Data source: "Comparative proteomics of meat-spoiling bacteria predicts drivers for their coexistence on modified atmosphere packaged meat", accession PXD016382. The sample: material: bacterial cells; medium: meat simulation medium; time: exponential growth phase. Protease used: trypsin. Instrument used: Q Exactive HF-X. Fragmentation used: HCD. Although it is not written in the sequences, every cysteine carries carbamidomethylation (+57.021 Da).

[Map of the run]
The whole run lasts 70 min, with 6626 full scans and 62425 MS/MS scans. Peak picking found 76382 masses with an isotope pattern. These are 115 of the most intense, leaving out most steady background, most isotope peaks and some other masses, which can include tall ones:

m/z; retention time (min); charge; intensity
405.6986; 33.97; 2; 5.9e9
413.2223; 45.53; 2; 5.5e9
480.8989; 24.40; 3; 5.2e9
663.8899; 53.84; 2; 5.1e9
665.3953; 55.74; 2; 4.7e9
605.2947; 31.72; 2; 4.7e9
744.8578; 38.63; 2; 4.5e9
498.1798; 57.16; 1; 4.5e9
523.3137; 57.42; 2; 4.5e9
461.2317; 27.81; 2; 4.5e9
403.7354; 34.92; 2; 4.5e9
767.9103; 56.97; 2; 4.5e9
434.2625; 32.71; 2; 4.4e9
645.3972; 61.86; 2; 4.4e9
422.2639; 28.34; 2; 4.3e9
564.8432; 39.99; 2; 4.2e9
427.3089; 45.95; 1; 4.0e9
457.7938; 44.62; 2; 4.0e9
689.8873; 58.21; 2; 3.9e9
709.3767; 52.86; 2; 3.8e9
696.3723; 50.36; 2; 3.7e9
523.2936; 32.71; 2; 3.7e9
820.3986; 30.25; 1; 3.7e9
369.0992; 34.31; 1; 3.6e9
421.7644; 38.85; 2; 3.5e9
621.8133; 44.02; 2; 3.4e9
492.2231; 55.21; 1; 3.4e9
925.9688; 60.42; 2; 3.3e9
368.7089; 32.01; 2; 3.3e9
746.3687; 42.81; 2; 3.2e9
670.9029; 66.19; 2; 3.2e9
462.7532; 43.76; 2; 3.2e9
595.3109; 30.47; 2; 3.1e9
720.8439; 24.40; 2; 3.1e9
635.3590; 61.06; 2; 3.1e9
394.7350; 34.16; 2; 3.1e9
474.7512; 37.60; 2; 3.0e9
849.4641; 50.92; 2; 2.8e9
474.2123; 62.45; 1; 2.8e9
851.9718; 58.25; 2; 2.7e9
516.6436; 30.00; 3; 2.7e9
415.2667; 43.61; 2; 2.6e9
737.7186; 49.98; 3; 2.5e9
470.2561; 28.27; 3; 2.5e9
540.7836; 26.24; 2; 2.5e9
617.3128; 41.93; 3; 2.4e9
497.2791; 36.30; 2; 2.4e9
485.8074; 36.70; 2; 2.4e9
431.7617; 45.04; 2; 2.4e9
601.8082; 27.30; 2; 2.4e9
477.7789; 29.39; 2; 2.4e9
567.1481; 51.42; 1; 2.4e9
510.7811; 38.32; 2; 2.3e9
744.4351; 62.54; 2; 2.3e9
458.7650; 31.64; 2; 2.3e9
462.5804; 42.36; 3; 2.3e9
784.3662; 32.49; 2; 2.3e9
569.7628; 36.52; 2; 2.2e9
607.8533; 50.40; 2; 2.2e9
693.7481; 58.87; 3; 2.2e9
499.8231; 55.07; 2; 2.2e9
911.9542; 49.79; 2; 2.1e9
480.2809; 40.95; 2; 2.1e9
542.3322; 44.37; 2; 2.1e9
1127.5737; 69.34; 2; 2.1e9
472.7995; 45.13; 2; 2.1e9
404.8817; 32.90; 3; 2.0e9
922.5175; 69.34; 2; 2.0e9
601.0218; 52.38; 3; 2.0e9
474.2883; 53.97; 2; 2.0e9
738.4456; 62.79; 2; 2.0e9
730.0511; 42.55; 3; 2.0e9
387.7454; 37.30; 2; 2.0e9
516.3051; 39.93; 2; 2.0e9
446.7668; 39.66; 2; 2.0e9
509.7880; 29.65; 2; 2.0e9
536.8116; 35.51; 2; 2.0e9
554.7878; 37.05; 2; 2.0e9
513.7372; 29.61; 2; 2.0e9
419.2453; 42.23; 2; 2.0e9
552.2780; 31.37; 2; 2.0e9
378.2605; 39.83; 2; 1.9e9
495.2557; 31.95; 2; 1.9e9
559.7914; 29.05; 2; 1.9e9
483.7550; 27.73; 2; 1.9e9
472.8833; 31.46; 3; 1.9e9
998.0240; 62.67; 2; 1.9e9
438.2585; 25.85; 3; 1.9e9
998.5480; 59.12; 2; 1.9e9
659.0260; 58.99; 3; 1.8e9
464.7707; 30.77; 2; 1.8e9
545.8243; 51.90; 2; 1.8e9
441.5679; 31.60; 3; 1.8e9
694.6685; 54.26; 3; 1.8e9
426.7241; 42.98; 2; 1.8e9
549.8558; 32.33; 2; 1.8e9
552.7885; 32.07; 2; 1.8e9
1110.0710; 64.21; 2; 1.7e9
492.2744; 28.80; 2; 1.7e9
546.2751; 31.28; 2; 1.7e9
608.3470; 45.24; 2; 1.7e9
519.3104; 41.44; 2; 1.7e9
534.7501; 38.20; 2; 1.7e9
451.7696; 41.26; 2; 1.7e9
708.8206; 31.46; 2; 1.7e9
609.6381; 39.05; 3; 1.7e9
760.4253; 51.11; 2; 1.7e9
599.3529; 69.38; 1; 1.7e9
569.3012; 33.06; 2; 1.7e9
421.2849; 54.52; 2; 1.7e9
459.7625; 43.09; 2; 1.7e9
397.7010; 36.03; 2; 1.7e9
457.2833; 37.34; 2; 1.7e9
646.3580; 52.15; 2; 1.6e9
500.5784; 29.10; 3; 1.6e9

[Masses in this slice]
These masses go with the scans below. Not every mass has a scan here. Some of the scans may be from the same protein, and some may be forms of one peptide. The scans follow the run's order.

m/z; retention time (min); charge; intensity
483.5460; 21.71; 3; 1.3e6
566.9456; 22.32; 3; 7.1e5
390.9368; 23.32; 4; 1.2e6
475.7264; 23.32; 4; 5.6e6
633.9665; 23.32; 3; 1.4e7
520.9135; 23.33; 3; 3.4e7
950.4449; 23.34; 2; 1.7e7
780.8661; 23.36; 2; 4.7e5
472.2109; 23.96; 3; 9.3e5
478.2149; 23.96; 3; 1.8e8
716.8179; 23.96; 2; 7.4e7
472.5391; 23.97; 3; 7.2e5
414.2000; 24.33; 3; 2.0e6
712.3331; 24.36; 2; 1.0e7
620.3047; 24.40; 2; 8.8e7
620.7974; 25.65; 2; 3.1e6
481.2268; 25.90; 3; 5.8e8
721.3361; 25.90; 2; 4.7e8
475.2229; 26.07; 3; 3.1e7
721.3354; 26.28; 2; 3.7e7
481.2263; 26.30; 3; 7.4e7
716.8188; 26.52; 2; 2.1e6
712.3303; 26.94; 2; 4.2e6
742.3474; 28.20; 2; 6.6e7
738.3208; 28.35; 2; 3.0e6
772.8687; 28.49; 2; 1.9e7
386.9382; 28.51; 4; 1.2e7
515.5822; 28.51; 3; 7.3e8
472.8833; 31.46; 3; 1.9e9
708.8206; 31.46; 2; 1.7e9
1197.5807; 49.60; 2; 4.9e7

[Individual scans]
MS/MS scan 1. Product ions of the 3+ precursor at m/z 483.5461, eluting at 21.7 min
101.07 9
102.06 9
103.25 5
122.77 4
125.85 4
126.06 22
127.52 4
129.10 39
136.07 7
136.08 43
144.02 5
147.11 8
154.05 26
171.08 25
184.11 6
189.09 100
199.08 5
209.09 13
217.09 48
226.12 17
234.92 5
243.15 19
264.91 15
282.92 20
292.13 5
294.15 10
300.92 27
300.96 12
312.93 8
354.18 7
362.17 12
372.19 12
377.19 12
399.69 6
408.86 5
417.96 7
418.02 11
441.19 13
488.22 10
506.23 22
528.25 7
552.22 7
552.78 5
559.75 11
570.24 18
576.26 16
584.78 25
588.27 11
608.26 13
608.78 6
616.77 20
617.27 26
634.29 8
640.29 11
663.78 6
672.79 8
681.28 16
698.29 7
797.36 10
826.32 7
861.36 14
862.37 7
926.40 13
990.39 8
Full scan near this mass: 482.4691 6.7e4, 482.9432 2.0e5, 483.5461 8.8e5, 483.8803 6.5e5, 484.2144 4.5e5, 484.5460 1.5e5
First choice: SENKEYQEM[+15.9949]M[+15.9949]K (almost certain)
Source protein: Extracellular electron transfer flavoprotein PplA (pplA, A0AAW9K6Z1)
Peak assignments:
mz,ion
101.07,Imm-Q
102.06,Imm-E
129.10,y(1)-H2O
136.08,Imm-Y
147.11,y(1)
189.09,a(2)
199.08,b(2)-H2O
217.09,b(2)
243.15,int NK
292.13,int YQ
294.15,y(2)
354.18,int ENK-H2O
372.19,int ENK
377.19,y(3)-CH4SO
441.19,y(3)
506.23,y(4)-CH4SO
552.22,y(4)-H2O
559.75,y(8)^2
570.24,y(4)
584.78,y(9)-CH4SO^2
588.27,b(5)
608.26,y(9)-NH3^2
616.77,y(9)^2
617.27,y(9)^2 13C
672.79,y(10)-NH3^2
681.28,y(5)-NH3
698.29,y(5)
797.36,y(6)-CH4SO
861.36,y(6)
862.37,b(7)-NH3
926.40,y(7)-CH4SO
990.39,y(7)

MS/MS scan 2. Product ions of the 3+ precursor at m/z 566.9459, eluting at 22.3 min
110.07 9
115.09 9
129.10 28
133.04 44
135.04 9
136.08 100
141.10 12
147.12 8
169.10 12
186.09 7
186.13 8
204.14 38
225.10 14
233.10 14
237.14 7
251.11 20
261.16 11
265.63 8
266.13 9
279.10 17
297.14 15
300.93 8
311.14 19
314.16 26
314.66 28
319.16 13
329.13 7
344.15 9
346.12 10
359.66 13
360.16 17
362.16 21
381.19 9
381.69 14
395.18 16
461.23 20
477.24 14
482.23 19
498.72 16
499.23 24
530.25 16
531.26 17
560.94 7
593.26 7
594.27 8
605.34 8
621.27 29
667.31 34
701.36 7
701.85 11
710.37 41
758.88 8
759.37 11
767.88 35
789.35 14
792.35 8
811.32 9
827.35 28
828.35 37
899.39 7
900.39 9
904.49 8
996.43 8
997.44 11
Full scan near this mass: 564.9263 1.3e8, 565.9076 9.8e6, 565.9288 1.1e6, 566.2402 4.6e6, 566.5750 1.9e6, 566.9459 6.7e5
First choice: YDGTNDKGEIKSENK with an M+1 precursor (about even); else YDGTNDKGELKSENK with an M+1 precursor (less likely)
Source protein: Extracellular electron transfer flavoprotein PplA (pplA, A0AAW9K6Z1)
Peak assignments (best match):
mz,ion
129.10,y(1)-H2O
136.08,Imm-Y
147.12,y(1)
251.11,a(2)
261.16,y(2)
279.10,b(2)
477.24,y(4)
560.94,p-NH3^3
605.34,y(5)
701.36,y(13)-H2O^2
701.85,y(13)-NH3^2
710.37,y(13)^2
758.88,y(14)-H2O^2
759.37,y(14)-NH3^2
767.88,y(14)^2
904.49,y(8)

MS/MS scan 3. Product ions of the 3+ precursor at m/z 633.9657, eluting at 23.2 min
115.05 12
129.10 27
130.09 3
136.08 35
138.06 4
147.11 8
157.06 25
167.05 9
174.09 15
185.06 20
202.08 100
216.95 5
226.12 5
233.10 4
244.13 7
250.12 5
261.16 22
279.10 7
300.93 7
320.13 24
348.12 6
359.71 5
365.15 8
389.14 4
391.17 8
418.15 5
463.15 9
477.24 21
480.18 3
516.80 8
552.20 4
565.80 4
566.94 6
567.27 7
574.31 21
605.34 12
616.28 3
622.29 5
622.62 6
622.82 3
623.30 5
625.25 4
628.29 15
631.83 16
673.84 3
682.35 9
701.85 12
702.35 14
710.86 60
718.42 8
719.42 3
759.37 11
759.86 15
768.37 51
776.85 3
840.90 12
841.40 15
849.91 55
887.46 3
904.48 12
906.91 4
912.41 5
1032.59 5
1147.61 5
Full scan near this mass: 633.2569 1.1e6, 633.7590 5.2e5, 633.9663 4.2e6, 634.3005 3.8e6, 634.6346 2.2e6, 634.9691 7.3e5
First choice: SNYDGTN[+0.9840]DKGEIKSENK (almost certain)
Source protein: Extracellular electron transfer flavoprotein PplA (pplA, A0AAW9K6Z1)
Peak assignments:
mz,ion
129.10,y(1)-H2O
130.09,y(1)-NH3
136.08,Imm-Y
147.11,y(1)
174.09,a(2)
185.06,b(2)-NH3
202.08,b(2)
244.13,y(2)-NH3
261.16,y(2)
279.10,int YD
348.12,b(3)-NH3
359.71,y(6)^2
365.15,b(3)
389.14,int DGTN[+0.9840]
463.15,b(4)-NH3
477.24,y(4)
480.18,b(4)
516.80,y(9)^2
565.80,y(10)-NH3^2
566.94,y(15)^3
567.27,y(15)^3 13C
574.31,y(10)^2
605.34,y(5)
622.82,y(11)-H2O^2
623.30,y(11)-NH3^2
628.29,p-NH3^3
631.83,y(11)^2
673.84,y(12)-NH3^2
682.35,y(12)^2
701.85,y(13)-H2O^2
702.35,y(13)-NH3^2
710.86,y(13)^2
718.42,y(6)
759.37,y(14)-H2O^2
759.86,y(14)-NH3^2
768.37,y(14)^2
840.90,y(15)-H2O^2
841.40,y(15)-NH3^2
849.91,y(15)^2
887.46,y(8)-NH3
904.48,y(8)
1032.59,y(9)
1147.61,y(10)

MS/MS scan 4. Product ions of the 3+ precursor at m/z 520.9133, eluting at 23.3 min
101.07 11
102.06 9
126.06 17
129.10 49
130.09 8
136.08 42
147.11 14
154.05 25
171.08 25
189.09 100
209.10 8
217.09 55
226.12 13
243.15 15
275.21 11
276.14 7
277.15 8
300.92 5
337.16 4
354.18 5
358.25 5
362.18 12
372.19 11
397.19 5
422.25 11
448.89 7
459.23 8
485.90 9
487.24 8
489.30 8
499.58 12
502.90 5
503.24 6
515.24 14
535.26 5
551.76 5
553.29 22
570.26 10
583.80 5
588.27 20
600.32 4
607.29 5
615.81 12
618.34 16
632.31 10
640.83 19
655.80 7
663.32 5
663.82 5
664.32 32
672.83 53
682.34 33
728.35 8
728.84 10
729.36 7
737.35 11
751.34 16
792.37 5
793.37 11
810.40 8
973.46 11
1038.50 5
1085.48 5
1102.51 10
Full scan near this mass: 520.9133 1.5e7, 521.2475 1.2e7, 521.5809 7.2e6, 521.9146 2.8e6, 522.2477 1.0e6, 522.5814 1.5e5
Compared with scan 1, the neutral mass is about 112.10 Da heavier. Shared peaks include that scan's b(2), b(5) and y(1). Shifted by that mass: scan 1's y(3) to 553.29 (y(4) here), y(4) to 682.34 (y(5) here), y(5) to 810.40 (y(6) here), y(6) to 973.46 (y(7) here), y(7) to 1102.51 (y(8) here).
First choice: SENKEYQEMM[+15.9949]KK (highly likely)
Source protein: Extracellular electron transfer flavoprotein PplA (pplA, A0AAW9K6Z1)
Peak assignments:
mz,ion
101.07,Imm-Q
102.06,Imm-E
129.10,y(1)-H2O
130.09,y(1)-NH3
136.08,Imm-Y
147.11,y(1)
189.09,a(2)
217.09,b(2)
243.15,int NK
275.21,y(2)
276.14,int M[+15.9949]K
277.15,y(4)^2
354.18,int ENK-H2O
358.25,y(3)-CH4SO
372.19,int ENK
397.19,y(6)-NH3^2
422.25,y(3)
448.89,y(10)^3
459.23,b(4)
487.24,y(7)^2
489.30,y(4)-CH4SO
499.58,p-CH4SO^3
515.24,p-NH3^3
535.26,int NKEY
551.76,y(8)^2
553.29,y(4)
570.26,b(5)-H2O
583.80,y(9)-CH4SO^2
588.27,b(5)
607.29,y(9)-NH3^2
615.81,y(9)^2
618.34,y(5)-CH4SO
640.83,y(10)-CH4SO^2
663.82,y(10)-H2O^2
672.83,y(10)^2
682.34,y(5)
728.35,y(11)-H2O^2
728.84,y(11)-H2O^2 13C
737.35,y(11)^2
751.34,b(6)
793.37,y(6)-NH3
810.40,y(6)
973.46,y(7)
1038.50,y(8)-CH4SO
1085.48,y(8)-NH3
1102.51,y(8)

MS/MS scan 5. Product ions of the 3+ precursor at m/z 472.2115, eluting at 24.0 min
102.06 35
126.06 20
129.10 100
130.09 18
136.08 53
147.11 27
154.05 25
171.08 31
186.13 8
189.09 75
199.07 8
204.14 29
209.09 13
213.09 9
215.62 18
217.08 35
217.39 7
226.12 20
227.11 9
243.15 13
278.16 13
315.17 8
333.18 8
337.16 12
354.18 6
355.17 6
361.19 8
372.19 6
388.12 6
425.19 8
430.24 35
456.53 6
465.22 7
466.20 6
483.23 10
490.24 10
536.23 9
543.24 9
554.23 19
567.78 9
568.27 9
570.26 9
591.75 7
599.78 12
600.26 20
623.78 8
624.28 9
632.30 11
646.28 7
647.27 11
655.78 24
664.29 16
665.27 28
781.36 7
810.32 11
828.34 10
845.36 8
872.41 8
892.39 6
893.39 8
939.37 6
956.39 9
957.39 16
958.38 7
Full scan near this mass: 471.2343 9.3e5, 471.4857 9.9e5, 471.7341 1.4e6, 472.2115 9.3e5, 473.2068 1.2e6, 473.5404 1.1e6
Relative to scan 1, the neutral mass is about 34.00 Da lighter. Recurring here: that scan's b(2) and y(1). Moved by the same mass, divided by the ion's charge: scan 1's y(7) to 956.39, y(9)^2 to 599.78.
First choice: SENKE[-18.0106]YQEM[+15.9949]MK (more likely than not); else SENKE[-18.0106]YQEMM[+15.9949]K (less likely)
Source protein: Extracellular electron transfer flavoprotein PplA (pplA, A0AAW9K6Z1)
Peak assignments (best match):
mz,ion
102.06,Imm-E
129.10,y(1)-H2O
130.09,y(1)-NH3
136.08,Imm-Y
147.11,y(1)
189.09,a(2)
199.07,b(2)-H2O
217.08,b(2)
278.16,y(2)
354.18,int NKE[-18.0106]
361.19,y(3)-CH4SO
372.19,int ENK
425.19,y(3)
466.20,p-H2O^3
483.23,int ENKE[-18.0106]
490.24,y(4)-CH4SO
536.23,y(4)-H2O
554.23,y(4)
567.78,y(9)-CH4SO^2
570.26,b(5)
599.78,y(9)^2
632.30,y(10)-CH4SO^2
655.78,y(10)-NH3^2
664.29,y(10)^2
665.27,y(5)-NH3
781.36,y(6)-CH4SO
828.34,y(6)-NH3
845.36,y(6)
892.39,y(7)-CH4SO
939.37,y(7)-NH3
956.39,y(7)

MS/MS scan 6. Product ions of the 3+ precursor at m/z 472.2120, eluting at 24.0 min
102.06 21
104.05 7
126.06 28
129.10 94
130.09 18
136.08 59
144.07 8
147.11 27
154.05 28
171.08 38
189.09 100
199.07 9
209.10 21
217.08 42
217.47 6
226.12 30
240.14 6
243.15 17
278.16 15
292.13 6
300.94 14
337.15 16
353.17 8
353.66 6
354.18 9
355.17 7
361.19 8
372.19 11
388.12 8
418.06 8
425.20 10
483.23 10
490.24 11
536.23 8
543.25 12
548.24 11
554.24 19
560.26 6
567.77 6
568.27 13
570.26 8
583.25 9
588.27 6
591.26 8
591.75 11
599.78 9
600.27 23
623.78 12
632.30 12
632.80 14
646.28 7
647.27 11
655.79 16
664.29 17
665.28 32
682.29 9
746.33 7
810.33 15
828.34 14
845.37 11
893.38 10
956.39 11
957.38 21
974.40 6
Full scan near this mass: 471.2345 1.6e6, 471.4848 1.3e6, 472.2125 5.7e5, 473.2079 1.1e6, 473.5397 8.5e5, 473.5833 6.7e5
Relative to scan 1, the neutral mass is about 34.00 Da lighter. Recurring here: scan 1's b(2) and y(1). Shifted by that mass, divided by the ion's charge: scan 1's y(7) to 956.39, y(9)^2 to 599.78.
First choice: SENKE[-18.0106]YQEM[+15.9949]MK (about even); else SE[-18.0106]NKEYQEM[+15.9949]MK (less likely); else S[-18.0106]ENKEYQEM[+15.9949]MK (less likely)
Source protein: Extracellular electron transfer flavoprotein PplA (pplA, A0AAW9K6Z1), if the peptide is right
Peak assignments (best match):
mz,ion
102.06,Imm-E
104.05,Imm-M
129.10,y(1)-H2O
130.09,y(1)-NH3
136.08,Imm-Y
147.11,y(1)
189.09,a(2)
199.07,b(2)-H2O
217.08,b(2)
278.16,y(2)
354.18,int NKE[-18.0106]
361.19,y(3)-CH4SO
372.19,int ENK
425.20,y(3)
483.23,int ENKE[-18.0106]
490.24,y(4)-CH4SO
536.23,y(4)-H2O
554.24,y(4)
567.77,y(9)-CH4SO^2
570.26,b(5)
591.26,y(9)-NH3^2
599.78,y(9)^2
632.30,y(10)-CH4SO^2
632.80,y(10)-CH4SO^2 13C
655.79,y(10)-NH3^2
664.29,y(10)^2
665.28,y(5)-NH3
682.29,y(5)
828.34,y(6)-NH3
845.37,y(6)
956.39,y(7)

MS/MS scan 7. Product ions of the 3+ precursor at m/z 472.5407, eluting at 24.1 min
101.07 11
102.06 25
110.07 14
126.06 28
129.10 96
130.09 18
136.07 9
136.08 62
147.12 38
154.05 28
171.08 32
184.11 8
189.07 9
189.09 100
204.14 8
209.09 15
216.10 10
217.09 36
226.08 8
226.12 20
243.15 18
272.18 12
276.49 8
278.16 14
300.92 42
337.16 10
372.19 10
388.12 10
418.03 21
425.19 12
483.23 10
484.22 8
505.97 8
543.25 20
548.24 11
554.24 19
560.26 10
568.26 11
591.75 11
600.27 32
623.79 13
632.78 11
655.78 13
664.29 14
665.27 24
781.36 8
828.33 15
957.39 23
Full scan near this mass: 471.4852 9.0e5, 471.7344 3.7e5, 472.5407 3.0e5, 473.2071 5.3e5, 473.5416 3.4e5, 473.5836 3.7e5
Compared with scan 1, the neutral mass is about 33.02 Da lighter. The peaks in common include that scan's b(2) and y(1). Moved by the same mass, divided by the ion's charge: scan 1's y(5) to 665.27, y(6) to 828.33, y(7) to 957.39, y(8)^2 to 543.25, y(9)^2 to 600.27.
First choice: SENKEYQ[-17.0265]EM[+15.9949]MK (about even)
Source protein: Extracellular electron transfer flavoprotein PplA (pplA, A0AAW9K6Z1), if the peptide is right
Peak assignments:
mz,ion
102.06,Imm-E
129.10,y(1)-H2O
130.09,y(1)-NH3
136.08,Imm-Y
147.12,y(1)
189.09,a(2)
217.09,b(2)
278.16,y(2)
372.19,int ENK
388.12,int Q[-17.0265]EM[+15.9949]
425.19,y(3)
543.25,y(8)^2
554.24,y(4)
568.26,y(9)-CH4SO^2
591.75,y(9)-NH3^2
600.27,y(9)^2
655.78,y(10)-H2O^2
665.27,y(5)
828.33,y(6)
957.39,y(7)

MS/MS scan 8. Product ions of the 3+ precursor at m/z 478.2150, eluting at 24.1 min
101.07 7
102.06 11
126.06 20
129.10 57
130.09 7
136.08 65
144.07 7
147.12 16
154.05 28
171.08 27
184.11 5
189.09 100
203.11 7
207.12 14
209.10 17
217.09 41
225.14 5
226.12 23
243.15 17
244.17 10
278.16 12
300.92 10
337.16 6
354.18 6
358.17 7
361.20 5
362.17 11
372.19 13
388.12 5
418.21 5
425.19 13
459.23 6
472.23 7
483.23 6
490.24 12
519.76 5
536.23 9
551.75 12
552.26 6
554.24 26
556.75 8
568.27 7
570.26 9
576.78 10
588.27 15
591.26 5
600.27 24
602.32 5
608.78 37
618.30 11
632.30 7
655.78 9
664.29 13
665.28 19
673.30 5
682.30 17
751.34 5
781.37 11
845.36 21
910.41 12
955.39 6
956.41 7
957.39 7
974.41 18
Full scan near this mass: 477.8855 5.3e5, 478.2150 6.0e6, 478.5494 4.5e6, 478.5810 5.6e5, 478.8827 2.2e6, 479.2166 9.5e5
Against scan 1, the neutral mass is about 15.99 Da lighter. The peaks in common include scan 1's b(2), b(5) and y(1). Moved by the same mass: that scan's y(2) to 278.16, y(3) to 425.19, y(4) to 554.24, y(5) to 682.30, y(6) to 845.36.
First choice: SENKEYQEM[+15.9949]MK (highly likely); else SENKEYQEMM[+15.9949]K (less likely)
Source protein: Extracellular electron transfer flavoprotein PplA (pplA, A0AAW9K6Z1)
Peak assignments (best match):
mz,ion
101.07,Imm-Q
102.06,Imm-E
129.10,y(1)-H2O
130.09,y(1)-NH3
136.08,Imm-Y
147.12,y(1)
189.09,a(2)
217.09,b(2)
243.15,int NK
278.16,y(2)
354.18,int ENK-H2O
361.20,y(3)-CH4SO
372.19,int ENK
425.19,y(3)
459.23,b(4)
490.24,y(4)-CH4SO
519.76,y(8)-CH4SO^2
536.23,y(4)-H2O
551.75,y(8)^2
554.24,y(4)
570.26,b(5)-H2O
576.78,y(9)-CH4SO^2
588.27,b(5)
600.27,y(9)-NH3^2
608.78,y(9)^2
618.30,y(5)-CH4SO
664.29,y(5)-H2O
665.28,y(5)-NH3
673.30,y(10)^2
682.30,y(5)
751.34,b(6)
781.37,y(6)-CH4SO
845.36,y(6)
910.41,y(7)-CH4SO
956.41,y(7)-H2O
957.39,y(7)-NH3
974.41,y(7)

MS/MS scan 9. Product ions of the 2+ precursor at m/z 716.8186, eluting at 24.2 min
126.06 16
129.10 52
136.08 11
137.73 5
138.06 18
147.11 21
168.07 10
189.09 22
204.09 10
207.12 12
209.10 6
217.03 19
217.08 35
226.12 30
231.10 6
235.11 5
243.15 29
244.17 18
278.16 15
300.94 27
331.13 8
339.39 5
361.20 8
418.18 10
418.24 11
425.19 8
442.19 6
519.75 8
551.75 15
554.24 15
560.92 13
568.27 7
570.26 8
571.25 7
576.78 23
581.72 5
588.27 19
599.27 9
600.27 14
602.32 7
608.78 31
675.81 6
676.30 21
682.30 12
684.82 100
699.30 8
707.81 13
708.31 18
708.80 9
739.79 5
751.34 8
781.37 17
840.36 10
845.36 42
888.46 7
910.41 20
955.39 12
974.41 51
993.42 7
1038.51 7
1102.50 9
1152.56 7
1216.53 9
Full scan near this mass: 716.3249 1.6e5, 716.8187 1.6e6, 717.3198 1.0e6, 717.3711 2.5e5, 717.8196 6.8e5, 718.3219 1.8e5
The same neutral mass as scan 8, at another charge and at about the same time. The peaks in common include that scan's y(2), y(3), y(4), y(5), y(6), y(7), y(8)^2 and y(9)^2.
First choice: SENKEYQEM[+15.9949]MK (almost certain)
Source protein: Extracellular electron transfer flavoprotein PplA (pplA, A0AAW9K6Z1)
Peak assignments:
mz,ion
129.10,y(1)-H2O
136.08,Imm-Y
147.11,y(1)
189.09,a(2)
217.08,b(2)
278.16,y(2)
331.13,b(3)
425.19,y(3)
442.19,b(4)-NH3
551.75,y(8)^2
554.24,y(4)
570.26,b(5)-H2O
571.25,b(5)-NH3
576.78,y(9)-CH4SO^2
588.27,b(5)
600.27,y(9)-NH3^2
608.78,y(9)^2
682.30,y(5)
684.82,p-CH4SO^2
707.81,p-H2O^2
708.31,p-H2O^2 13C
751.34,b(6)
781.37,y(6)-CH4SO
845.36,y(6)
910.41,y(7)-CH4SO
974.41,y(7)
1038.51,y(8)-CH4SO
1102.50,y(8)

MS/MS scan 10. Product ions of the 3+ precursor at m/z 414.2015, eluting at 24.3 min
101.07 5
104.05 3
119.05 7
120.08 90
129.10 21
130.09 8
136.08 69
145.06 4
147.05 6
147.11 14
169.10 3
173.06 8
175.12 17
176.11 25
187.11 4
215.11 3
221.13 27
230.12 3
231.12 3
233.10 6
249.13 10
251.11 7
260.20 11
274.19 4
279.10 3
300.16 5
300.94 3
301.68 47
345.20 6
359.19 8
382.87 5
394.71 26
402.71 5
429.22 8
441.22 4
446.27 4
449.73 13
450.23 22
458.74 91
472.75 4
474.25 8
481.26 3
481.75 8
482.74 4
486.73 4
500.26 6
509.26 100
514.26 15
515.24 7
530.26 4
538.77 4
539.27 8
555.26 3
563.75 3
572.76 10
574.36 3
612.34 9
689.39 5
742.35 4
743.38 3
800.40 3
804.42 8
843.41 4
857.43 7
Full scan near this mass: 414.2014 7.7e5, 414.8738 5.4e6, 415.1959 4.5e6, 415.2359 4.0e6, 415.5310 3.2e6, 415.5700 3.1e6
First choice: YDGTN[+0.9840]DKGEIK (more likely than not); else YDGTN[+0.9840]DKGELK (less likely)
Source protein: Extracellular electron transfer flavoprotein PplA (pplA, A0AAW9K6Z1)
Peak assignments (best match):
mz,ion
129.10,y(1)-H2O
130.09,y(1)-NH3
136.08,Imm-Y
147.11,y(1)
251.11,a(2)
260.20,y(2)
279.10,b(2)
345.20,y(6)^2
402.71,y(7)^2
446.27,y(4)
472.75,y(9)-H2O^2
481.75,y(9)^2
530.26,y(10)-H2O^2
539.27,y(10)^2
574.36,y(5)
689.39,y(6)
804.42,y(7)

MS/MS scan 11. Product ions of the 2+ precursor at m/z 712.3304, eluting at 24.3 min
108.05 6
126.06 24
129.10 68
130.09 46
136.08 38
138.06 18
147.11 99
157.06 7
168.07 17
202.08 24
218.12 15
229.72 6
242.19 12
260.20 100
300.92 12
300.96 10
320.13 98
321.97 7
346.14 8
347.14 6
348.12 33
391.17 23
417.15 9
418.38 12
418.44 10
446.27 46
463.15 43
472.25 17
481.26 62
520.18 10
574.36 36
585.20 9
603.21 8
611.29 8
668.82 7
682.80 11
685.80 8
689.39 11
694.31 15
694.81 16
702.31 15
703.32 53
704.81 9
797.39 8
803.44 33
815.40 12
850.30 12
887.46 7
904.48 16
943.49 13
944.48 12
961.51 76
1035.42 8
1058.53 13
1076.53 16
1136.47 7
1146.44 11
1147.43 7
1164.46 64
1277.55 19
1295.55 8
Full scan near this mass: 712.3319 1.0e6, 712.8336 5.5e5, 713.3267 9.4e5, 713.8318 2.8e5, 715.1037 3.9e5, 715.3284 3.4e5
First choice: SN[-17.0265]YDGTNDKGEIK (about even)
Source protein: Extracellular electron transfer flavoprotein PplA (pplA, A0AAW9K6Z1), if the peptide is right
Peak assignments:
mz,ion
129.10,y(1)-H2O
130.09,y(1)-NH3
136.08,Imm-Y
147.11,y(1)
157.06,a(2)
242.19,y(2)-H2O
260.20,y(2)
320.13,a(3)
348.12,b(3)
446.27,y(4)
463.15,b(4)
472.25,y(9)-H2O^2
481.26,y(9)^2
574.36,y(5)
603.21,b(6)-H2O
611.29,y(11)-H2O^2
668.82,y(12)^2
689.39,y(6)
703.32,p-H2O^2
803.44,y(7)
850.30,b(8)
887.46,y(8)-NH3
904.48,y(8)
943.49,y(9)-H2O
944.48,y(9)-NH3
961.51,y(9)
1035.42,b(10)
1058.53,y(10)-H2O
1076.53,y(10)
1136.47,a(11)
1146.44,b(11)-H2O
1147.43,b(11)-NH3
1164.46,b(11)
1277.55,b(12)

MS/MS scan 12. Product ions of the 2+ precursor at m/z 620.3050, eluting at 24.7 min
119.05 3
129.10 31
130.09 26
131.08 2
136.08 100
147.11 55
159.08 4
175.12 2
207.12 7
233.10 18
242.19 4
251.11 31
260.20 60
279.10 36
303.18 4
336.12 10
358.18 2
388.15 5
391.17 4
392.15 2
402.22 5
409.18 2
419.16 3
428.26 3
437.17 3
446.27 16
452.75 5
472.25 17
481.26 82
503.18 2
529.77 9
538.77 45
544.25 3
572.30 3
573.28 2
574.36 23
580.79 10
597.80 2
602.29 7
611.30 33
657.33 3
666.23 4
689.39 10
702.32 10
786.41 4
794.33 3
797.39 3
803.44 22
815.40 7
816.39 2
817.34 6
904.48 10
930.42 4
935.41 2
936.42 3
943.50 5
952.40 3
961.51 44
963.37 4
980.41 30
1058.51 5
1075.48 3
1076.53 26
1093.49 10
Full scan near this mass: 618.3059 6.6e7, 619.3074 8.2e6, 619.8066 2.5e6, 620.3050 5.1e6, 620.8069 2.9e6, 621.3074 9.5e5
First choice: YDGTNDKGEIK (highly likely)
Source protein: Extracellular electron transfer flavoprotein PplA (pplA, A0AAW9K6Z1)
Peak assignments:
mz,ion
129.10,y(1)-H2O
130.09,y(1)-NH3
131.08,int GT-CO
136.08,Imm-Y
147.11,y(1)
159.08,int GT
242.19,y(2)-H2O
251.11,a(2)
260.20,y(2)
279.10,b(2)
336.12,b(3)
358.18,int NDK
388.15,int DGTN
402.22,y(7)^2
409.18,a(4)
419.16,b(4)-H2O
428.26,y(4)-H2O
437.17,b(4)
446.27,y(4)
452.75,y(8)^2
472.25,y(9)-H2O^2
481.26,y(9)^2
529.77,y(10)-H2O^2
538.77,y(10)^2
574.36,y(5)
611.30,p-H2O^2
689.39,y(6)
786.41,y(7)-NH3
794.33,b(7)
803.44,y(7)
904.48,y(8)
943.50,y(9)-H2O
961.51,y(9)
980.41,b(9)
1075.48,b(10)-H2O
1076.53,y(10)
1093.49,b(10)

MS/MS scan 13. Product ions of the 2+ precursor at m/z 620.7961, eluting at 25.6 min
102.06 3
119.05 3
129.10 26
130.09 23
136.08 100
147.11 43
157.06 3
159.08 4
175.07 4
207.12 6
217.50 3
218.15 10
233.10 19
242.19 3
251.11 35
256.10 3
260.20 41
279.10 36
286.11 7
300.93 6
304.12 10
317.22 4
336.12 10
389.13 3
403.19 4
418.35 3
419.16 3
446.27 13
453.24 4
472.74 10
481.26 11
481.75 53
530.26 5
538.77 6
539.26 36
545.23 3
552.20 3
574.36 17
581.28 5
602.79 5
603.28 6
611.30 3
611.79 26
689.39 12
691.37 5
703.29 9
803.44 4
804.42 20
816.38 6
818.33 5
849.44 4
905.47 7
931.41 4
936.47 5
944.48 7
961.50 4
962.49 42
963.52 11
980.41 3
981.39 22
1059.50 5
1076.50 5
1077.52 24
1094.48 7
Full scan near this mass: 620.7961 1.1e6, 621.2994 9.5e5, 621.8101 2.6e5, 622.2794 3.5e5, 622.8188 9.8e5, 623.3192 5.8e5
Against scan 12, this peptide measures about 0.98 Da heavier. Recurring here: that scan's b(2), b(3), y(1), y(2), y(4), y(5) and y(6). Moved by the same mass, divided by the ion's charge: scan 12's b(9) to 981.39, b(10) to 1094.48, y(7) to 804.42, y(8) to 905.47, y(8)^2 to 453.24.
First choice: YDGTN[+0.9840]DKGEIK (more likely than not); else YDGTN[+0.9840]DKGELK (less likely)
Source protein: Extracellular electron transfer flavoprotein PplA (pplA, A0AAW9K6Z1)
Peak assignments (best match):
mz,ion
102.06,Imm-E
129.10,y(1)-H2O
130.09,y(1)-NH3
136.08,Imm-Y
147.11,y(1)
159.08,int GT
242.19,y(2)-H2O
251.11,a(2)
260.20,y(2)
279.10,b(2)
336.12,b(3)
419.16,b(4)-H2O
446.27,y(4)
453.24,y(8)^2
472.74,y(9)-H2O^2
481.75,y(9)^2
530.26,y(10)-H2O^2
539.26,y(10)^2
552.20,b(5)
574.36,y(5)
611.79,p-H2O^2
689.39,y(6)
804.42,y(7)
905.47,y(8)
944.48,y(9)-H2O
962.49,y(9)
981.39,b(9)
1059.50,y(10)-H2O
1077.52,y(10)
1094.48,b(10)

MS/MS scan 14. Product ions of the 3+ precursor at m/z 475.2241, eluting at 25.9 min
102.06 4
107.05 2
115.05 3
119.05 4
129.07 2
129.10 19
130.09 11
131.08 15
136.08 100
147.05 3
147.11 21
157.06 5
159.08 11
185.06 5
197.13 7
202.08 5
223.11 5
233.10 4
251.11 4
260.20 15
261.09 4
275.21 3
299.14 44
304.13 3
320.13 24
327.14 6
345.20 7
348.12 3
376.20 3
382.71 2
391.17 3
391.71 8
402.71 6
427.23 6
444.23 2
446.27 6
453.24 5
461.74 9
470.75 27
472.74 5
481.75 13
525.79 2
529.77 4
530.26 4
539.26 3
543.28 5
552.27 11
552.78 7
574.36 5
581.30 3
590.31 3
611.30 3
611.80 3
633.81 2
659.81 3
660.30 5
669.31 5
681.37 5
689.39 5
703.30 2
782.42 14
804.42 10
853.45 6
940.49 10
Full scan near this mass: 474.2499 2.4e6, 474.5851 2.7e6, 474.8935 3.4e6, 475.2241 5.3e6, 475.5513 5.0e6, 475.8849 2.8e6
Relative to scan 12, this peptide measures about 184.06 Da heavier. Recurring here: that scan's y(1), y(2), y(4), y(5) and y(6).
First choice: SNYDGTN[-17.0265]DKGEIK (more likely than not)
Source protein: Extracellular electron transfer flavoprotein PplA (pplA, A0AAW9K6Z1), if the peptide is right
Peak assignments:
mz,ion
102.06,Imm-E
129.10,y(1)-H2O
130.09,y(1)-NH3
136.08,Imm-Y
147.11,y(1)
185.06,b(2)-NH3
202.08,b(2)
260.20,y(2)
345.20,y(6)^2
348.12,b(3)-NH3
444.23,y(8)^2
446.27,y(4)
472.74,y(9)^2
530.26,y(10)^2
574.36,y(5)
659.81,y(12)-H2O^2
660.30,y(12)-NH3^2
689.39,y(6)

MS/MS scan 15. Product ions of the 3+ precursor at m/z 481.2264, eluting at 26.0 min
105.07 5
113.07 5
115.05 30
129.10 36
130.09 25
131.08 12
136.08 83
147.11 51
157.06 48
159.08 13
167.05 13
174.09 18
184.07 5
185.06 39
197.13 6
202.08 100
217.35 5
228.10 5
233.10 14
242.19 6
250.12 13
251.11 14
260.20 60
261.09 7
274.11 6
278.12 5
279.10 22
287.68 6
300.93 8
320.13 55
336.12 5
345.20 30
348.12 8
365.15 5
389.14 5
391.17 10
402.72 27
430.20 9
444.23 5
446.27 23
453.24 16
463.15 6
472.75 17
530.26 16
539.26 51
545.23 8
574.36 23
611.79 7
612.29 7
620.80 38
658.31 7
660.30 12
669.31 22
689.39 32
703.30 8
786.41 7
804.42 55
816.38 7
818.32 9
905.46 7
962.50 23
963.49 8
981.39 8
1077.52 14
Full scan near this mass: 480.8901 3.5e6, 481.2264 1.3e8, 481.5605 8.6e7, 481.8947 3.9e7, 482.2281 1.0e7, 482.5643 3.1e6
Compared with scan 3, the neutral mass is about 458.22 Da lighter. Recurring here: that scan's b(2), b(3) and y(1). Moved by the same mass, divided by the ion's charge: scan 3's y(6) to 260.20 (y(2) here), y(8) to 446.27 (y(4) here), y(9) to 574.36 (y(5) here), y(9)^2 to 287.68 (y(5)^2 here), y(10) to 689.39 (y(6) here).
First choice: SNYDGTN[+0.9840]DKGEIK (almost certain)
Source protein: Extracellular electron transfer flavoprotein PplA (pplA, A0AAW9K6Z1)
Peak assignments:
mz,ion
129.10,y(1)-H2O
130.09,y(1)-NH3
131.08,int GT-CO
136.08,Imm-Y
147.11,y(1)
159.08,int GT
174.09,a(2)
184.07,b(2)-H2O
185.06,b(2)-NH3
202.08,b(2)
242.19,y(2)-H2O
250.12,int NY-CO
251.11,int YD-CO
260.20,y(2)
274.11,int DGT
278.12,int NY
279.10,int YD
287.68,y(5)^2
336.12,int YDG
345.20,y(6)^2
348.12,b(3)-NH3
365.15,b(3)
389.14,int DGTN[+0.9840]
402.72,y(7)^2
430.20,int DKGE
444.23,y(8)-H2O^2
446.27,y(4)
453.24,y(8)^2
463.15,b(4)-NH3
472.75,y(9)-H2O^2
530.26,y(10)-H2O^2
539.26,y(10)^2
574.36,y(5)
611.79,y(11)-H2O^2
612.29,y(11)-H2O^2 13C
620.80,y(11)^2
669.31,y(12)-NH3^2
689.39,y(6)
786.41,y(7)-H2O
804.42,y(7)
905.46,y(8)
962.50,y(9)
1077.52,y(10)

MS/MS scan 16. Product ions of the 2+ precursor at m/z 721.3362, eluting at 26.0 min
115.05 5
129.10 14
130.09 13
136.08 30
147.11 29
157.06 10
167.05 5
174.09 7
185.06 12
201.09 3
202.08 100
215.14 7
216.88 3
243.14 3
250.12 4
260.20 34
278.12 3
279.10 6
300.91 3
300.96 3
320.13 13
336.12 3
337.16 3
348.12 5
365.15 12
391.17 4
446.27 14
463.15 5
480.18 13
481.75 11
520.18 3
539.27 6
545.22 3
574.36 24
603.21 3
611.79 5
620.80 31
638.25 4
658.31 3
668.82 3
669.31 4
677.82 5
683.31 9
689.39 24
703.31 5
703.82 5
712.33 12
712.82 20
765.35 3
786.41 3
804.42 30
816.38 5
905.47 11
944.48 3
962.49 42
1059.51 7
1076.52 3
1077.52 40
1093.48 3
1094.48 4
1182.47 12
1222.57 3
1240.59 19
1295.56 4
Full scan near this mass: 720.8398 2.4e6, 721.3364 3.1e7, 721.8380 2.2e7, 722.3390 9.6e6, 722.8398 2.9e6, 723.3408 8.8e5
The same neutral mass as scan 15, at another charge and at about the same time. Shared peaks include scan 15's y(5), y(6), y(7), y(8), y(9), y(10), y(10)^2 and y(11)^2.
First choice: SNYDGTN[+0.9840]DKGEIK (almost certain)
Source protein: Extracellular electron transfer flavoprotein PplA (pplA, A0AAW9K6Z1)
Peak assignments:
mz,ion
129.10,y(1)-H2O
130.09,y(1)-NH3
136.08,Imm-Y
147.11,y(1)
174.09,a(2)
185.06,b(2)-NH3
202.08,b(2)
215.14,int EI-CO
243.14,int EI
250.12,int NY-CO
260.20,y(2)
278.12,int NY
279.10,int YD
336.12,int YDG
337.16,a(3)
348.12,b(3)-NH3
365.15,b(3)
446.27,y(4)
463.15,b(4)-NH3
480.18,b(4)
481.75,y(9)^2
520.18,b(5)-NH3
539.27,y(10)^2
574.36,y(5)
611.79,y(11)-H2O^2
620.80,y(11)^2
638.25,b(6)
668.82,y(12)-H2O^2
669.31,y(12)-NH3^2
677.82,y(12)^2
689.39,y(6)
712.33,p-H2O^2
712.82,p-NH3^2
786.41,y(7)-H2O
804.42,y(7)
905.47,y(8)
944.48,y(9)-H2O
962.49,y(9)
1059.51,y(10)-H2O
1077.52,y(10)
1182.47,b(11)
1222.57,y(11)-H2O
1240.59,y(11)
1295.56,b(12)

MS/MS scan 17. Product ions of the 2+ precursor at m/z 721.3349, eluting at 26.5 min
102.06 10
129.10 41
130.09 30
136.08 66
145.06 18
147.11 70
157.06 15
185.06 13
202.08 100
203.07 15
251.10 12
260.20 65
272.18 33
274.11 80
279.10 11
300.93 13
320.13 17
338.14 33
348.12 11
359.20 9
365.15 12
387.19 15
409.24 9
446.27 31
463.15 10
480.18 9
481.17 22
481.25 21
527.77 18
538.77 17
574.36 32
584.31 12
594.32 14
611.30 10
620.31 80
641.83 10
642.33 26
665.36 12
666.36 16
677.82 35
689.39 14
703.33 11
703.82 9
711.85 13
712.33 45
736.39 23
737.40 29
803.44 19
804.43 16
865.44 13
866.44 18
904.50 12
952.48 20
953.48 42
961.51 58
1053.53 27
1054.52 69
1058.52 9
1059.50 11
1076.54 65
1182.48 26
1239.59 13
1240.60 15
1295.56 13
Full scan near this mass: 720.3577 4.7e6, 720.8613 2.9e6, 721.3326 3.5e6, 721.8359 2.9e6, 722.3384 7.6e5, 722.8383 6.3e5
Same neutral mass as scan 15, at another charge and at about the same time. A modification may sit on another residue here, which would move the fragments between the two sites. Shared peaks include scan 15's y(1), y(2), y(4), y(5) and y(6).
First choice: SN[+0.9840]YDGTNDKGEIK (almost certain)
Source protein: Extracellular electron transfer flavoprotein PplA (pplA, A0AAW9K6Z1)
Peak assignments:
mz,ion
102.06,Imm-E
129.10,y(1)-H2O
130.09,y(1)-NH3
136.08,Imm-Y
147.11,y(1)
185.06,b(2)-H2O
203.07,b(2)
251.10,int N[+0.9840]Y-CO
260.20,y(2)
274.11,int DGT
279.10,int N[+0.9840]Y
338.14,a(3)
348.12,b(3)-H2O
446.27,y(4)
463.15,b(4)-H2O
481.17,b(4)
481.25,y(9)^2
538.77,y(10)^2
574.36,y(5)
611.30,y(11)-H2O^2
620.31,y(11)^2
677.82,y(12)^2
689.39,y(6)
712.33,p-H2O^2
803.44,y(7)
961.51,y(9)
1058.52,y(10)-H2O
1059.50,y(10)-NH3
1076.54,y(10)
1182.48,b(11)
1239.59,y(11)
1240.60,y(11) 13C
1295.56,b(12)

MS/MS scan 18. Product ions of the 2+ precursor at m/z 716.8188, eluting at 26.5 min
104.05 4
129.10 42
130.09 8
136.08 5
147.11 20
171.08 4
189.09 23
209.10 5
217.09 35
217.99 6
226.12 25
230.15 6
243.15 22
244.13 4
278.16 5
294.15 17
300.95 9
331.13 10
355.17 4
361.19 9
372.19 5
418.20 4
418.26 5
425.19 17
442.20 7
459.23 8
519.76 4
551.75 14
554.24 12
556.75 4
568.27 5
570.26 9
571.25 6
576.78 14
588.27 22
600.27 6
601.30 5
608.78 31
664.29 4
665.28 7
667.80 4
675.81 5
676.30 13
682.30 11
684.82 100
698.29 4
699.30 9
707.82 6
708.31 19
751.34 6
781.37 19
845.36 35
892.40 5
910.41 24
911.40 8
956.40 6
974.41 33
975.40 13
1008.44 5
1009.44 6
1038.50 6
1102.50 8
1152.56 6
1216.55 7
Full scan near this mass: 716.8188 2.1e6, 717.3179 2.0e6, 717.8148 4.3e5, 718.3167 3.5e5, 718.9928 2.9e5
The same neutral mass as scan 8, in a different charge state, but 2 min later. A modification may sit on another residue here, which would move the fragments between the two sites. Recurring here: scan 8's y(1), y(3), y(4), y(5), y(6), y(7), y(8)^2 and y(9)^2.
First choice: SENKEYQEMM[+15.9949]K (more likely than not); else SENKEYQEM[+15.9949]MK (less likely)
Source protein: Extracellular electron transfer flavoprotein PplA (pplA, A0AAW9K6Z1)
Peak assignments (best match):
mz,ion
104.05,Imm-M
129.10,y(1)-H2O
130.09,y(1)-NH3
136.08,Imm-Y
147.11,y(1)
189.09,a(2)
217.09,b(2)
230.15,y(2)-CH4SO
243.15,int NK
294.15,y(2)
331.13,b(3)
361.19,y(3)-CH4SO
372.19,int ENK
425.19,y(3)
442.20,b(4)-NH3
459.23,b(4)
519.76,y(8)-CH4SO^2
551.75,y(8)^2
554.24,y(4)
570.26,b(5)-H2O
571.25,b(5)-NH3
576.78,y(9)-CH4SO^2
588.27,b(5)
600.27,y(9)-NH3^2
608.78,y(9)^2
664.29,y(5)-H2O
665.28,y(5)-NH3
682.30,y(5)
684.82,p-CH4SO^2
707.82,p-H2O^2
708.31,p-NH3^2
751.34,b(6)
781.37,y(6)-CH4SO
845.36,y(6)
910.41,y(7)-CH4SO
956.40,y(7)-H2O
974.41,y(7)
1008.44,b(8)
1009.44,b(8) 13C
1038.50,y(8)-CH4SO
1102.50,y(8)
1216.55,y(9)

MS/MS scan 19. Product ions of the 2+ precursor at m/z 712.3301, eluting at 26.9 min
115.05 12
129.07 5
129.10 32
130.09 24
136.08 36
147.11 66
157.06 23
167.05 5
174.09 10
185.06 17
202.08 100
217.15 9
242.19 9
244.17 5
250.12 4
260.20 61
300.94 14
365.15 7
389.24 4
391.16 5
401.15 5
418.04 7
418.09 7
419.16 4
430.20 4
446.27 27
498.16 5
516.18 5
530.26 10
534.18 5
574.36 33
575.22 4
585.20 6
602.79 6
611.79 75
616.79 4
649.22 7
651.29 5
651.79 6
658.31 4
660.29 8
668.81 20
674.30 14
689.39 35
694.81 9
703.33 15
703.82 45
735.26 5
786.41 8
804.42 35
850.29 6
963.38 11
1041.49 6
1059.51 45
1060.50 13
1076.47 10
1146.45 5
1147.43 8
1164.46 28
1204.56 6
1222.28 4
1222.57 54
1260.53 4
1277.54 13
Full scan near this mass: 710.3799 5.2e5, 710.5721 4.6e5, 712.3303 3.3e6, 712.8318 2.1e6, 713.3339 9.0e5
Compared with scan 17, the neutral mass is about 18.01 Da lighter. The peaks in common include that scan's y(1), y(2), y(4), y(5) and y(6). Moved by the same mass, divided by the ion's charge: that scan's b(11) to 1164.46, b(12) to 1277.54, y(12)^2 to 668.81.
First choice: SNYDGTN[-17.0265]DKGEIK (more likely than not)
Source protein: Extracellular electron transfer flavoprotein PplA (pplA, A0AAW9K6Z1), if the peptide is right
Peak assignments:
mz,ion
129.10,y(1)-H2O
130.09,y(1)-NH3
136.08,Imm-Y
147.11,y(1)
174.09,a(2)
185.06,b(2)-NH3
202.08,b(2)
242.19,y(2)-H2O
260.20,y(2)
365.15,b(3)
389.24,y(3)
430.20,int DKGE
446.27,y(4)
530.26,y(10)^2
574.36,y(5)
602.79,y(11)-H2O^2
611.79,y(11)^2
660.29,y(12)-NH3^2
668.81,y(12)^2
689.39,y(6)
703.33,p-H2O^2
703.82,p-NH3^2
735.26,b(7)
786.41,y(7)
850.29,b(8)
1041.49,y(10)-H2O
1059.51,y(10)
1146.45,b(11)-H2O
1147.43,b(11)-NH3
1164.46,b(11)
1204.56,y(11)-H2O
1222.57,y(11)
1260.53,b(12)-NH3
1277.54,b(12)

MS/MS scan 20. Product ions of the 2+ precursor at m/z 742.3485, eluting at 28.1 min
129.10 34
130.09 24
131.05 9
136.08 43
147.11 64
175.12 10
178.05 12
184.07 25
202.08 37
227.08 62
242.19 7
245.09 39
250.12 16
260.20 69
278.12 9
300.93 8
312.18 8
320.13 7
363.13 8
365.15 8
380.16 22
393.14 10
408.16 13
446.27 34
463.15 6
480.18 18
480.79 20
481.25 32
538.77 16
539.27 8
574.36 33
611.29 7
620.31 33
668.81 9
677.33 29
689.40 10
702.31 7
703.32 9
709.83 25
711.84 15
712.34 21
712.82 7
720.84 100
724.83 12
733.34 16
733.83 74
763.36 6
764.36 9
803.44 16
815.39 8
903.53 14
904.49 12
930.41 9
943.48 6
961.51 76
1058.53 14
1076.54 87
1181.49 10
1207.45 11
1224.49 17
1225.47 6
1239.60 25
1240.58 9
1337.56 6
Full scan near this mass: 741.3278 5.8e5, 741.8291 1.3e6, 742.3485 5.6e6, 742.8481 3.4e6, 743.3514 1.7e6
Against scan 16, this peptide measures about 42.02 Da heavier. Recurring here: that scan's y(1), y(2), y(4), y(5) and y(6). Moved by the same mass: scan 16's b(11) to 1224.49.
First choice: [+43.0058]-SNYDGTNDKGEIK (highly likely)
Source protein: Extracellular electron transfer flavoprotein PplA (pplA, A0AAW9K6Z1)
Peak assignments:
mz,ion
129.10,y(1)-H2O
130.09,y(1)-NH3
131.05,b(1)
136.08,Imm-Y
147.11,y(1)
227.08,b(2)-H2O
242.19,y(2)-H2O
245.09,b(2)
250.12,int NY-CO
260.20,y(2)
278.12,int NY
380.16,a(3)
393.14,int NYD
408.16,b(3)
446.27,y(4)
481.25,y(9)^2
538.77,y(10)^2
574.36,y(5)
611.29,y(11)-H2O^2
620.31,y(11)^2
668.81,y(12)-NH3^2
677.33,y(12)^2
689.40,y(6)
733.34,p-H2O^2
733.83,p-NH3^2
803.44,y(7)
904.49,y(8)
961.51,y(9)
1058.53,y(10)-H2O
1076.54,y(10)
1207.45,b(11)-NH3
1224.49,b(11)
1239.60,y(11)

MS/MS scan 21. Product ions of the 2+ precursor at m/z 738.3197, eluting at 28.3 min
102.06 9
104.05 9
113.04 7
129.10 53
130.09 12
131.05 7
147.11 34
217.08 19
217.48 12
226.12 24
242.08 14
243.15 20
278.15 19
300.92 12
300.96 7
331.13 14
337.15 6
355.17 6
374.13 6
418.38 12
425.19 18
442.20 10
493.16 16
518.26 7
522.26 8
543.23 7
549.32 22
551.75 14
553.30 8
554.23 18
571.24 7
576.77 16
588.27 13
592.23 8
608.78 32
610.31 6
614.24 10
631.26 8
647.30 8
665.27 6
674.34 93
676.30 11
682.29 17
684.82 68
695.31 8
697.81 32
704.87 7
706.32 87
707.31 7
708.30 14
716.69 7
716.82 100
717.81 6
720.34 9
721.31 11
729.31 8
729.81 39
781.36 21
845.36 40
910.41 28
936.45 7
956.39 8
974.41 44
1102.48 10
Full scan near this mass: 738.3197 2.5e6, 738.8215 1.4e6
Relative to scan 8, the neutral mass is about 43.00 Da heavier. The peaks in common include scan 8's y(2), y(3), y(4), y(5), y(6), y(7), y(8)^2 and y(9)^2. Shifted by that mass: that scan's b(5) to 631.26.
First choice: [+43.0058]-SENKEYQEM[+15.9949]MK (highly likely)
Source protein: Extracellular electron transfer flavoprotein PplA (pplA, A0AAW9K6Z1)
Peak assignments:
mz,ion
102.06,Imm-E
104.05,Imm-M
129.10,y(1)-H2O
130.09,y(1)-NH3
131.05,b(1)
147.11,y(1)
242.08,b(2)-H2O
278.15,y(2)
374.13,b(3)
425.19,y(3)
543.23,y(8)-NH3^2
551.75,y(8)^2
554.23,y(4)
576.77,y(9)-CH4SO^2
608.78,y(9)^2
614.24,b(5)-NH3
631.26,b(5)
665.27,b(10)^2
682.29,y(5)
729.31,p-H2O^2
729.81,p-NH3^2
781.36,y(6)-CH4SO
845.36,y(6)
910.41,y(7)-CH4SO
956.39,y(7)-H2O
974.41,y(7)
1102.48,y(8)

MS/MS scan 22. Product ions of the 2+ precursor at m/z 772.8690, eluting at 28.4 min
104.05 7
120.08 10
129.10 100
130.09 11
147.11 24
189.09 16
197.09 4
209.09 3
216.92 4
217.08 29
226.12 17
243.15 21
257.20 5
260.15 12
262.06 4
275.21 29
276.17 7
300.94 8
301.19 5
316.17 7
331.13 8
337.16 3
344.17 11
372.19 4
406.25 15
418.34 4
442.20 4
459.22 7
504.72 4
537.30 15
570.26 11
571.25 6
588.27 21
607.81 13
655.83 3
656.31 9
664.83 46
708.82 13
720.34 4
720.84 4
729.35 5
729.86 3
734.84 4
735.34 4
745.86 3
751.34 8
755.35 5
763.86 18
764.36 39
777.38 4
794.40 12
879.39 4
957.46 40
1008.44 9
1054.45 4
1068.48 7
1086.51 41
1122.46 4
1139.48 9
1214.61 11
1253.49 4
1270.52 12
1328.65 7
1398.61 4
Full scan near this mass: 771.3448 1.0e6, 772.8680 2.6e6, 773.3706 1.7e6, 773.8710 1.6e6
Relative to scan 4, the neutral mass is about 15.99 Da lighter. Recurring here: that scan's b(2), b(4), b(5), b(6), y(1) and y(2). Shifted by that mass: that scan's y(3) to 406.25, y(4) to 537.30, y(6) to 794.40, y(7) to 957.46, y(8) to 1086.51.
First choice: SENKEYQEMMKK (almost certain)
Source protein: Extracellular electron transfer flavoprotein PplA (pplA, A0AAW9K6Z1)
Peak assignments:
mz,ion
104.05,Imm-M
129.10,y(1)-H2O
130.09,y(1)-NH3
147.11,y(1)
189.09,a(2)
217.08,b(2)
243.15,int NK
257.20,y(2)-H2O
260.15,int MK
275.21,y(2)
331.13,b(3)
372.19,int ENK
406.25,y(3)
442.20,b(4)-NH3
459.22,b(4)
504.72,b(8)^2
537.30,y(4)
570.26,b(5)-H2O
571.25,b(5)-NH3
588.27,b(5)
607.81,y(9)^2
655.83,y(10)-H2O^2
656.31,y(10)-NH3^2
664.83,y(10)^2
720.34,y(11)-H2O^2
720.84,y(11)-NH3^2
729.35,y(11)^2
751.34,b(6)
763.86,p-H2O^2
764.36,p-NH3^2
777.38,y(6)-NH3
794.40,y(6)
879.39,b(7)
957.46,y(7)
1008.44,b(8)
1086.51,y(8)
1122.46,b(9)-NH3
1139.48,b(9)
1214.61,y(9)
1253.49,b(10)-NH3
1270.52,b(10)
1328.65,y(10)
1398.61,b(11)

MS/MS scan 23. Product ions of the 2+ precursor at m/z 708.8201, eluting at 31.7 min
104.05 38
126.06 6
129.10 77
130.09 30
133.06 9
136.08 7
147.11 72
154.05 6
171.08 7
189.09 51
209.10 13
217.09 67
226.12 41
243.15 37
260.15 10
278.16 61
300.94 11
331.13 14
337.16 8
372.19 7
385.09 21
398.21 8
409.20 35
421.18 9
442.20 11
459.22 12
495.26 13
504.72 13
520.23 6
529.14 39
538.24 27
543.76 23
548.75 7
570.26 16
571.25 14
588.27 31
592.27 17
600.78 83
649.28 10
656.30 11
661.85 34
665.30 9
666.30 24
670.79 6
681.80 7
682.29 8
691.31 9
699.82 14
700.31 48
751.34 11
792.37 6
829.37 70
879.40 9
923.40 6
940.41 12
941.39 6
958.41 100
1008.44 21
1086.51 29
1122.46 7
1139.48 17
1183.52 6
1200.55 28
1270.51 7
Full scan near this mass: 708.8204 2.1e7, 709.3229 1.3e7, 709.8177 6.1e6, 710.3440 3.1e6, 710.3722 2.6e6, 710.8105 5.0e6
Compared with scan 9, this peptide measures about 16.00 Da lighter. Shared peaks include that scan's b(2), b(3), b(5), b(6), y(1) and y(2). Shifted by that mass: scan 9's y(3) to 409.20, y(4) to 538.24, y(5) to 666.30, y(6) to 829.37, y(7) to 958.41.
First choice: SENKEYQEMMK (almost certain)
Source protein: Extracellular electron transfer flavoprotein PplA (pplA, A0AAW9K6Z1)
Peak assignments:
mz,ion
104.05,Imm-M
129.10,y(1)-H2O
130.09,y(1)-NH3
136.08,Imm-Y
147.11,y(1)
189.09,a(2)
217.09,b(2)
243.15,int NK
260.15,y(2)-H2O
278.16,y(2)
331.13,b(3)
372.19,int ENK
409.20,y(3)
421.18,int EYQ
442.20,b(4)-NH3
459.22,b(4)
504.72,b(8)^2
520.23,y(4)-H2O
538.24,y(4)
543.76,y(8)^2
570.26,b(5)-H2O
571.25,b(5)-NH3
588.27,b(5)
592.27,y(9)-NH3^2
600.78,y(9)^2
649.28,y(5)-NH3
656.30,y(10)-H2O^2
665.30,y(10)^2
666.30,y(5)
699.82,p-H2O^2
700.31,p-NH3^2
751.34,b(6)
829.37,y(6)
879.40,b(7)
940.41,y(7)-H2O
941.39,y(7)-NH3
958.41,y(7)
1008.44,b(8)
1086.51,y(8)
1122.46,b(9)-NH3
1139.48,b(9)
1183.52,y(9)-NH3
1200.55,y(9)

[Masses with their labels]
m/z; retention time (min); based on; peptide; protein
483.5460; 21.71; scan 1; SENKEYQEM[+15.9949]M[+15.9949]K; pplA
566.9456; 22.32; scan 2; YDGTNDKGEIKSENK with an M+1 precursor (I or L uncertain); pplA
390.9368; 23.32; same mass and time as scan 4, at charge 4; SENKEYQEMM[+15.9949]KK; pplA
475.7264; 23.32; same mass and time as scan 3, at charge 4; SNYDGTN[+0.9840]DKGEIKSENK; pplA
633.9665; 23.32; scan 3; SNYDGTN[+0.9840]DKGEIKSENK; pplA
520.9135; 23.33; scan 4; SENKEYQEMM[+15.9949]KK; pplA
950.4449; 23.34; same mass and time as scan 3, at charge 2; SNYDGTN[+0.9840]DKGEIKSENK; pplA
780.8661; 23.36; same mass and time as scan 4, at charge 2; SENKEYQEMM[+15.9949]KK; pplA
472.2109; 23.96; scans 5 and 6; SENKE[-18.0106]YQEM[+15.9949]MK (site uncertain); pplA
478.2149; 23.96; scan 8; SENKEYQEM[+15.9949]MK (site uncertain); pplA
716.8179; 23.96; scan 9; SENKEYQEM[+15.9949]MK; pplA
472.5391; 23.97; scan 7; SENKEYQ[-17.0265]EM[+15.9949]MK (uncertain); pplA, if the peptide is right
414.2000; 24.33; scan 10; YDGTN[+0.9840]DKGEIK (I or L uncertain); pplA
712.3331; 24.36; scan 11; SN[-17.0265]YDGTNDKGEIK (only a guess); pplA, if the peptide is right
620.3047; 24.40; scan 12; YDGTNDKGEIK; pplA
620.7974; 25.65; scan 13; YDGTN[+0.9840]DKGEIK (I or L uncertain); pplA
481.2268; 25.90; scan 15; SNYDGTN[+0.9840]DKGEIK; pplA
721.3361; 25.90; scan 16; SNYDGTN[+0.9840]DKGEIK; pplA
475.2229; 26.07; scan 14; SNYDGTN[-17.0265]DKGEIK (uncertain); pplA, if the peptide is right
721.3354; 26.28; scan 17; SN[+0.9840]YDGTNDKGEIK; pplA
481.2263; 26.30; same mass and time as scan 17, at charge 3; SN[+0.9840]YDGTNDKGEIK; pplA
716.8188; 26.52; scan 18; SENKEYQEMM[+15.9949]K (site uncertain); pplA
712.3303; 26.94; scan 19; SNYDGTN[-17.0265]DKGEIK (uncertain); pplA, if the peptide is right
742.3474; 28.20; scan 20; [+43.0058]-SNYDGTNDKGEIK; pplA
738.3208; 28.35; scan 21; [+43.0058]-SENKEYQEM[+15.9949]MK; pplA
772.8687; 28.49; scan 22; SENKEYQEMMKK; pplA
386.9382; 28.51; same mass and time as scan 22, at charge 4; SENKEYQEMMKK; pplA
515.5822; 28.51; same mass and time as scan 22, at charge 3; SENKEYQEMMKK; pplA
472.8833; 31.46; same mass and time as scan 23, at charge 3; SENKEYQEMMK; pplA
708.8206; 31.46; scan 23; SENKEYQEMMK; pplA
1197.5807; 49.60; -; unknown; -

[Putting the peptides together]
- Scans 1, 2, 3, 4, 5, 8, 9, 10, 12, 13, 15, 16, 17, 18, 20, 21, 22 and 23: 6 peptides of Extracellular electron transfer flavoprotein PplA (pplA, A0AAW9K6Z1). These scans cover residues 219-243 of its 312 residues. Scans 6, 7, 11, 14 and 19 may belong here too.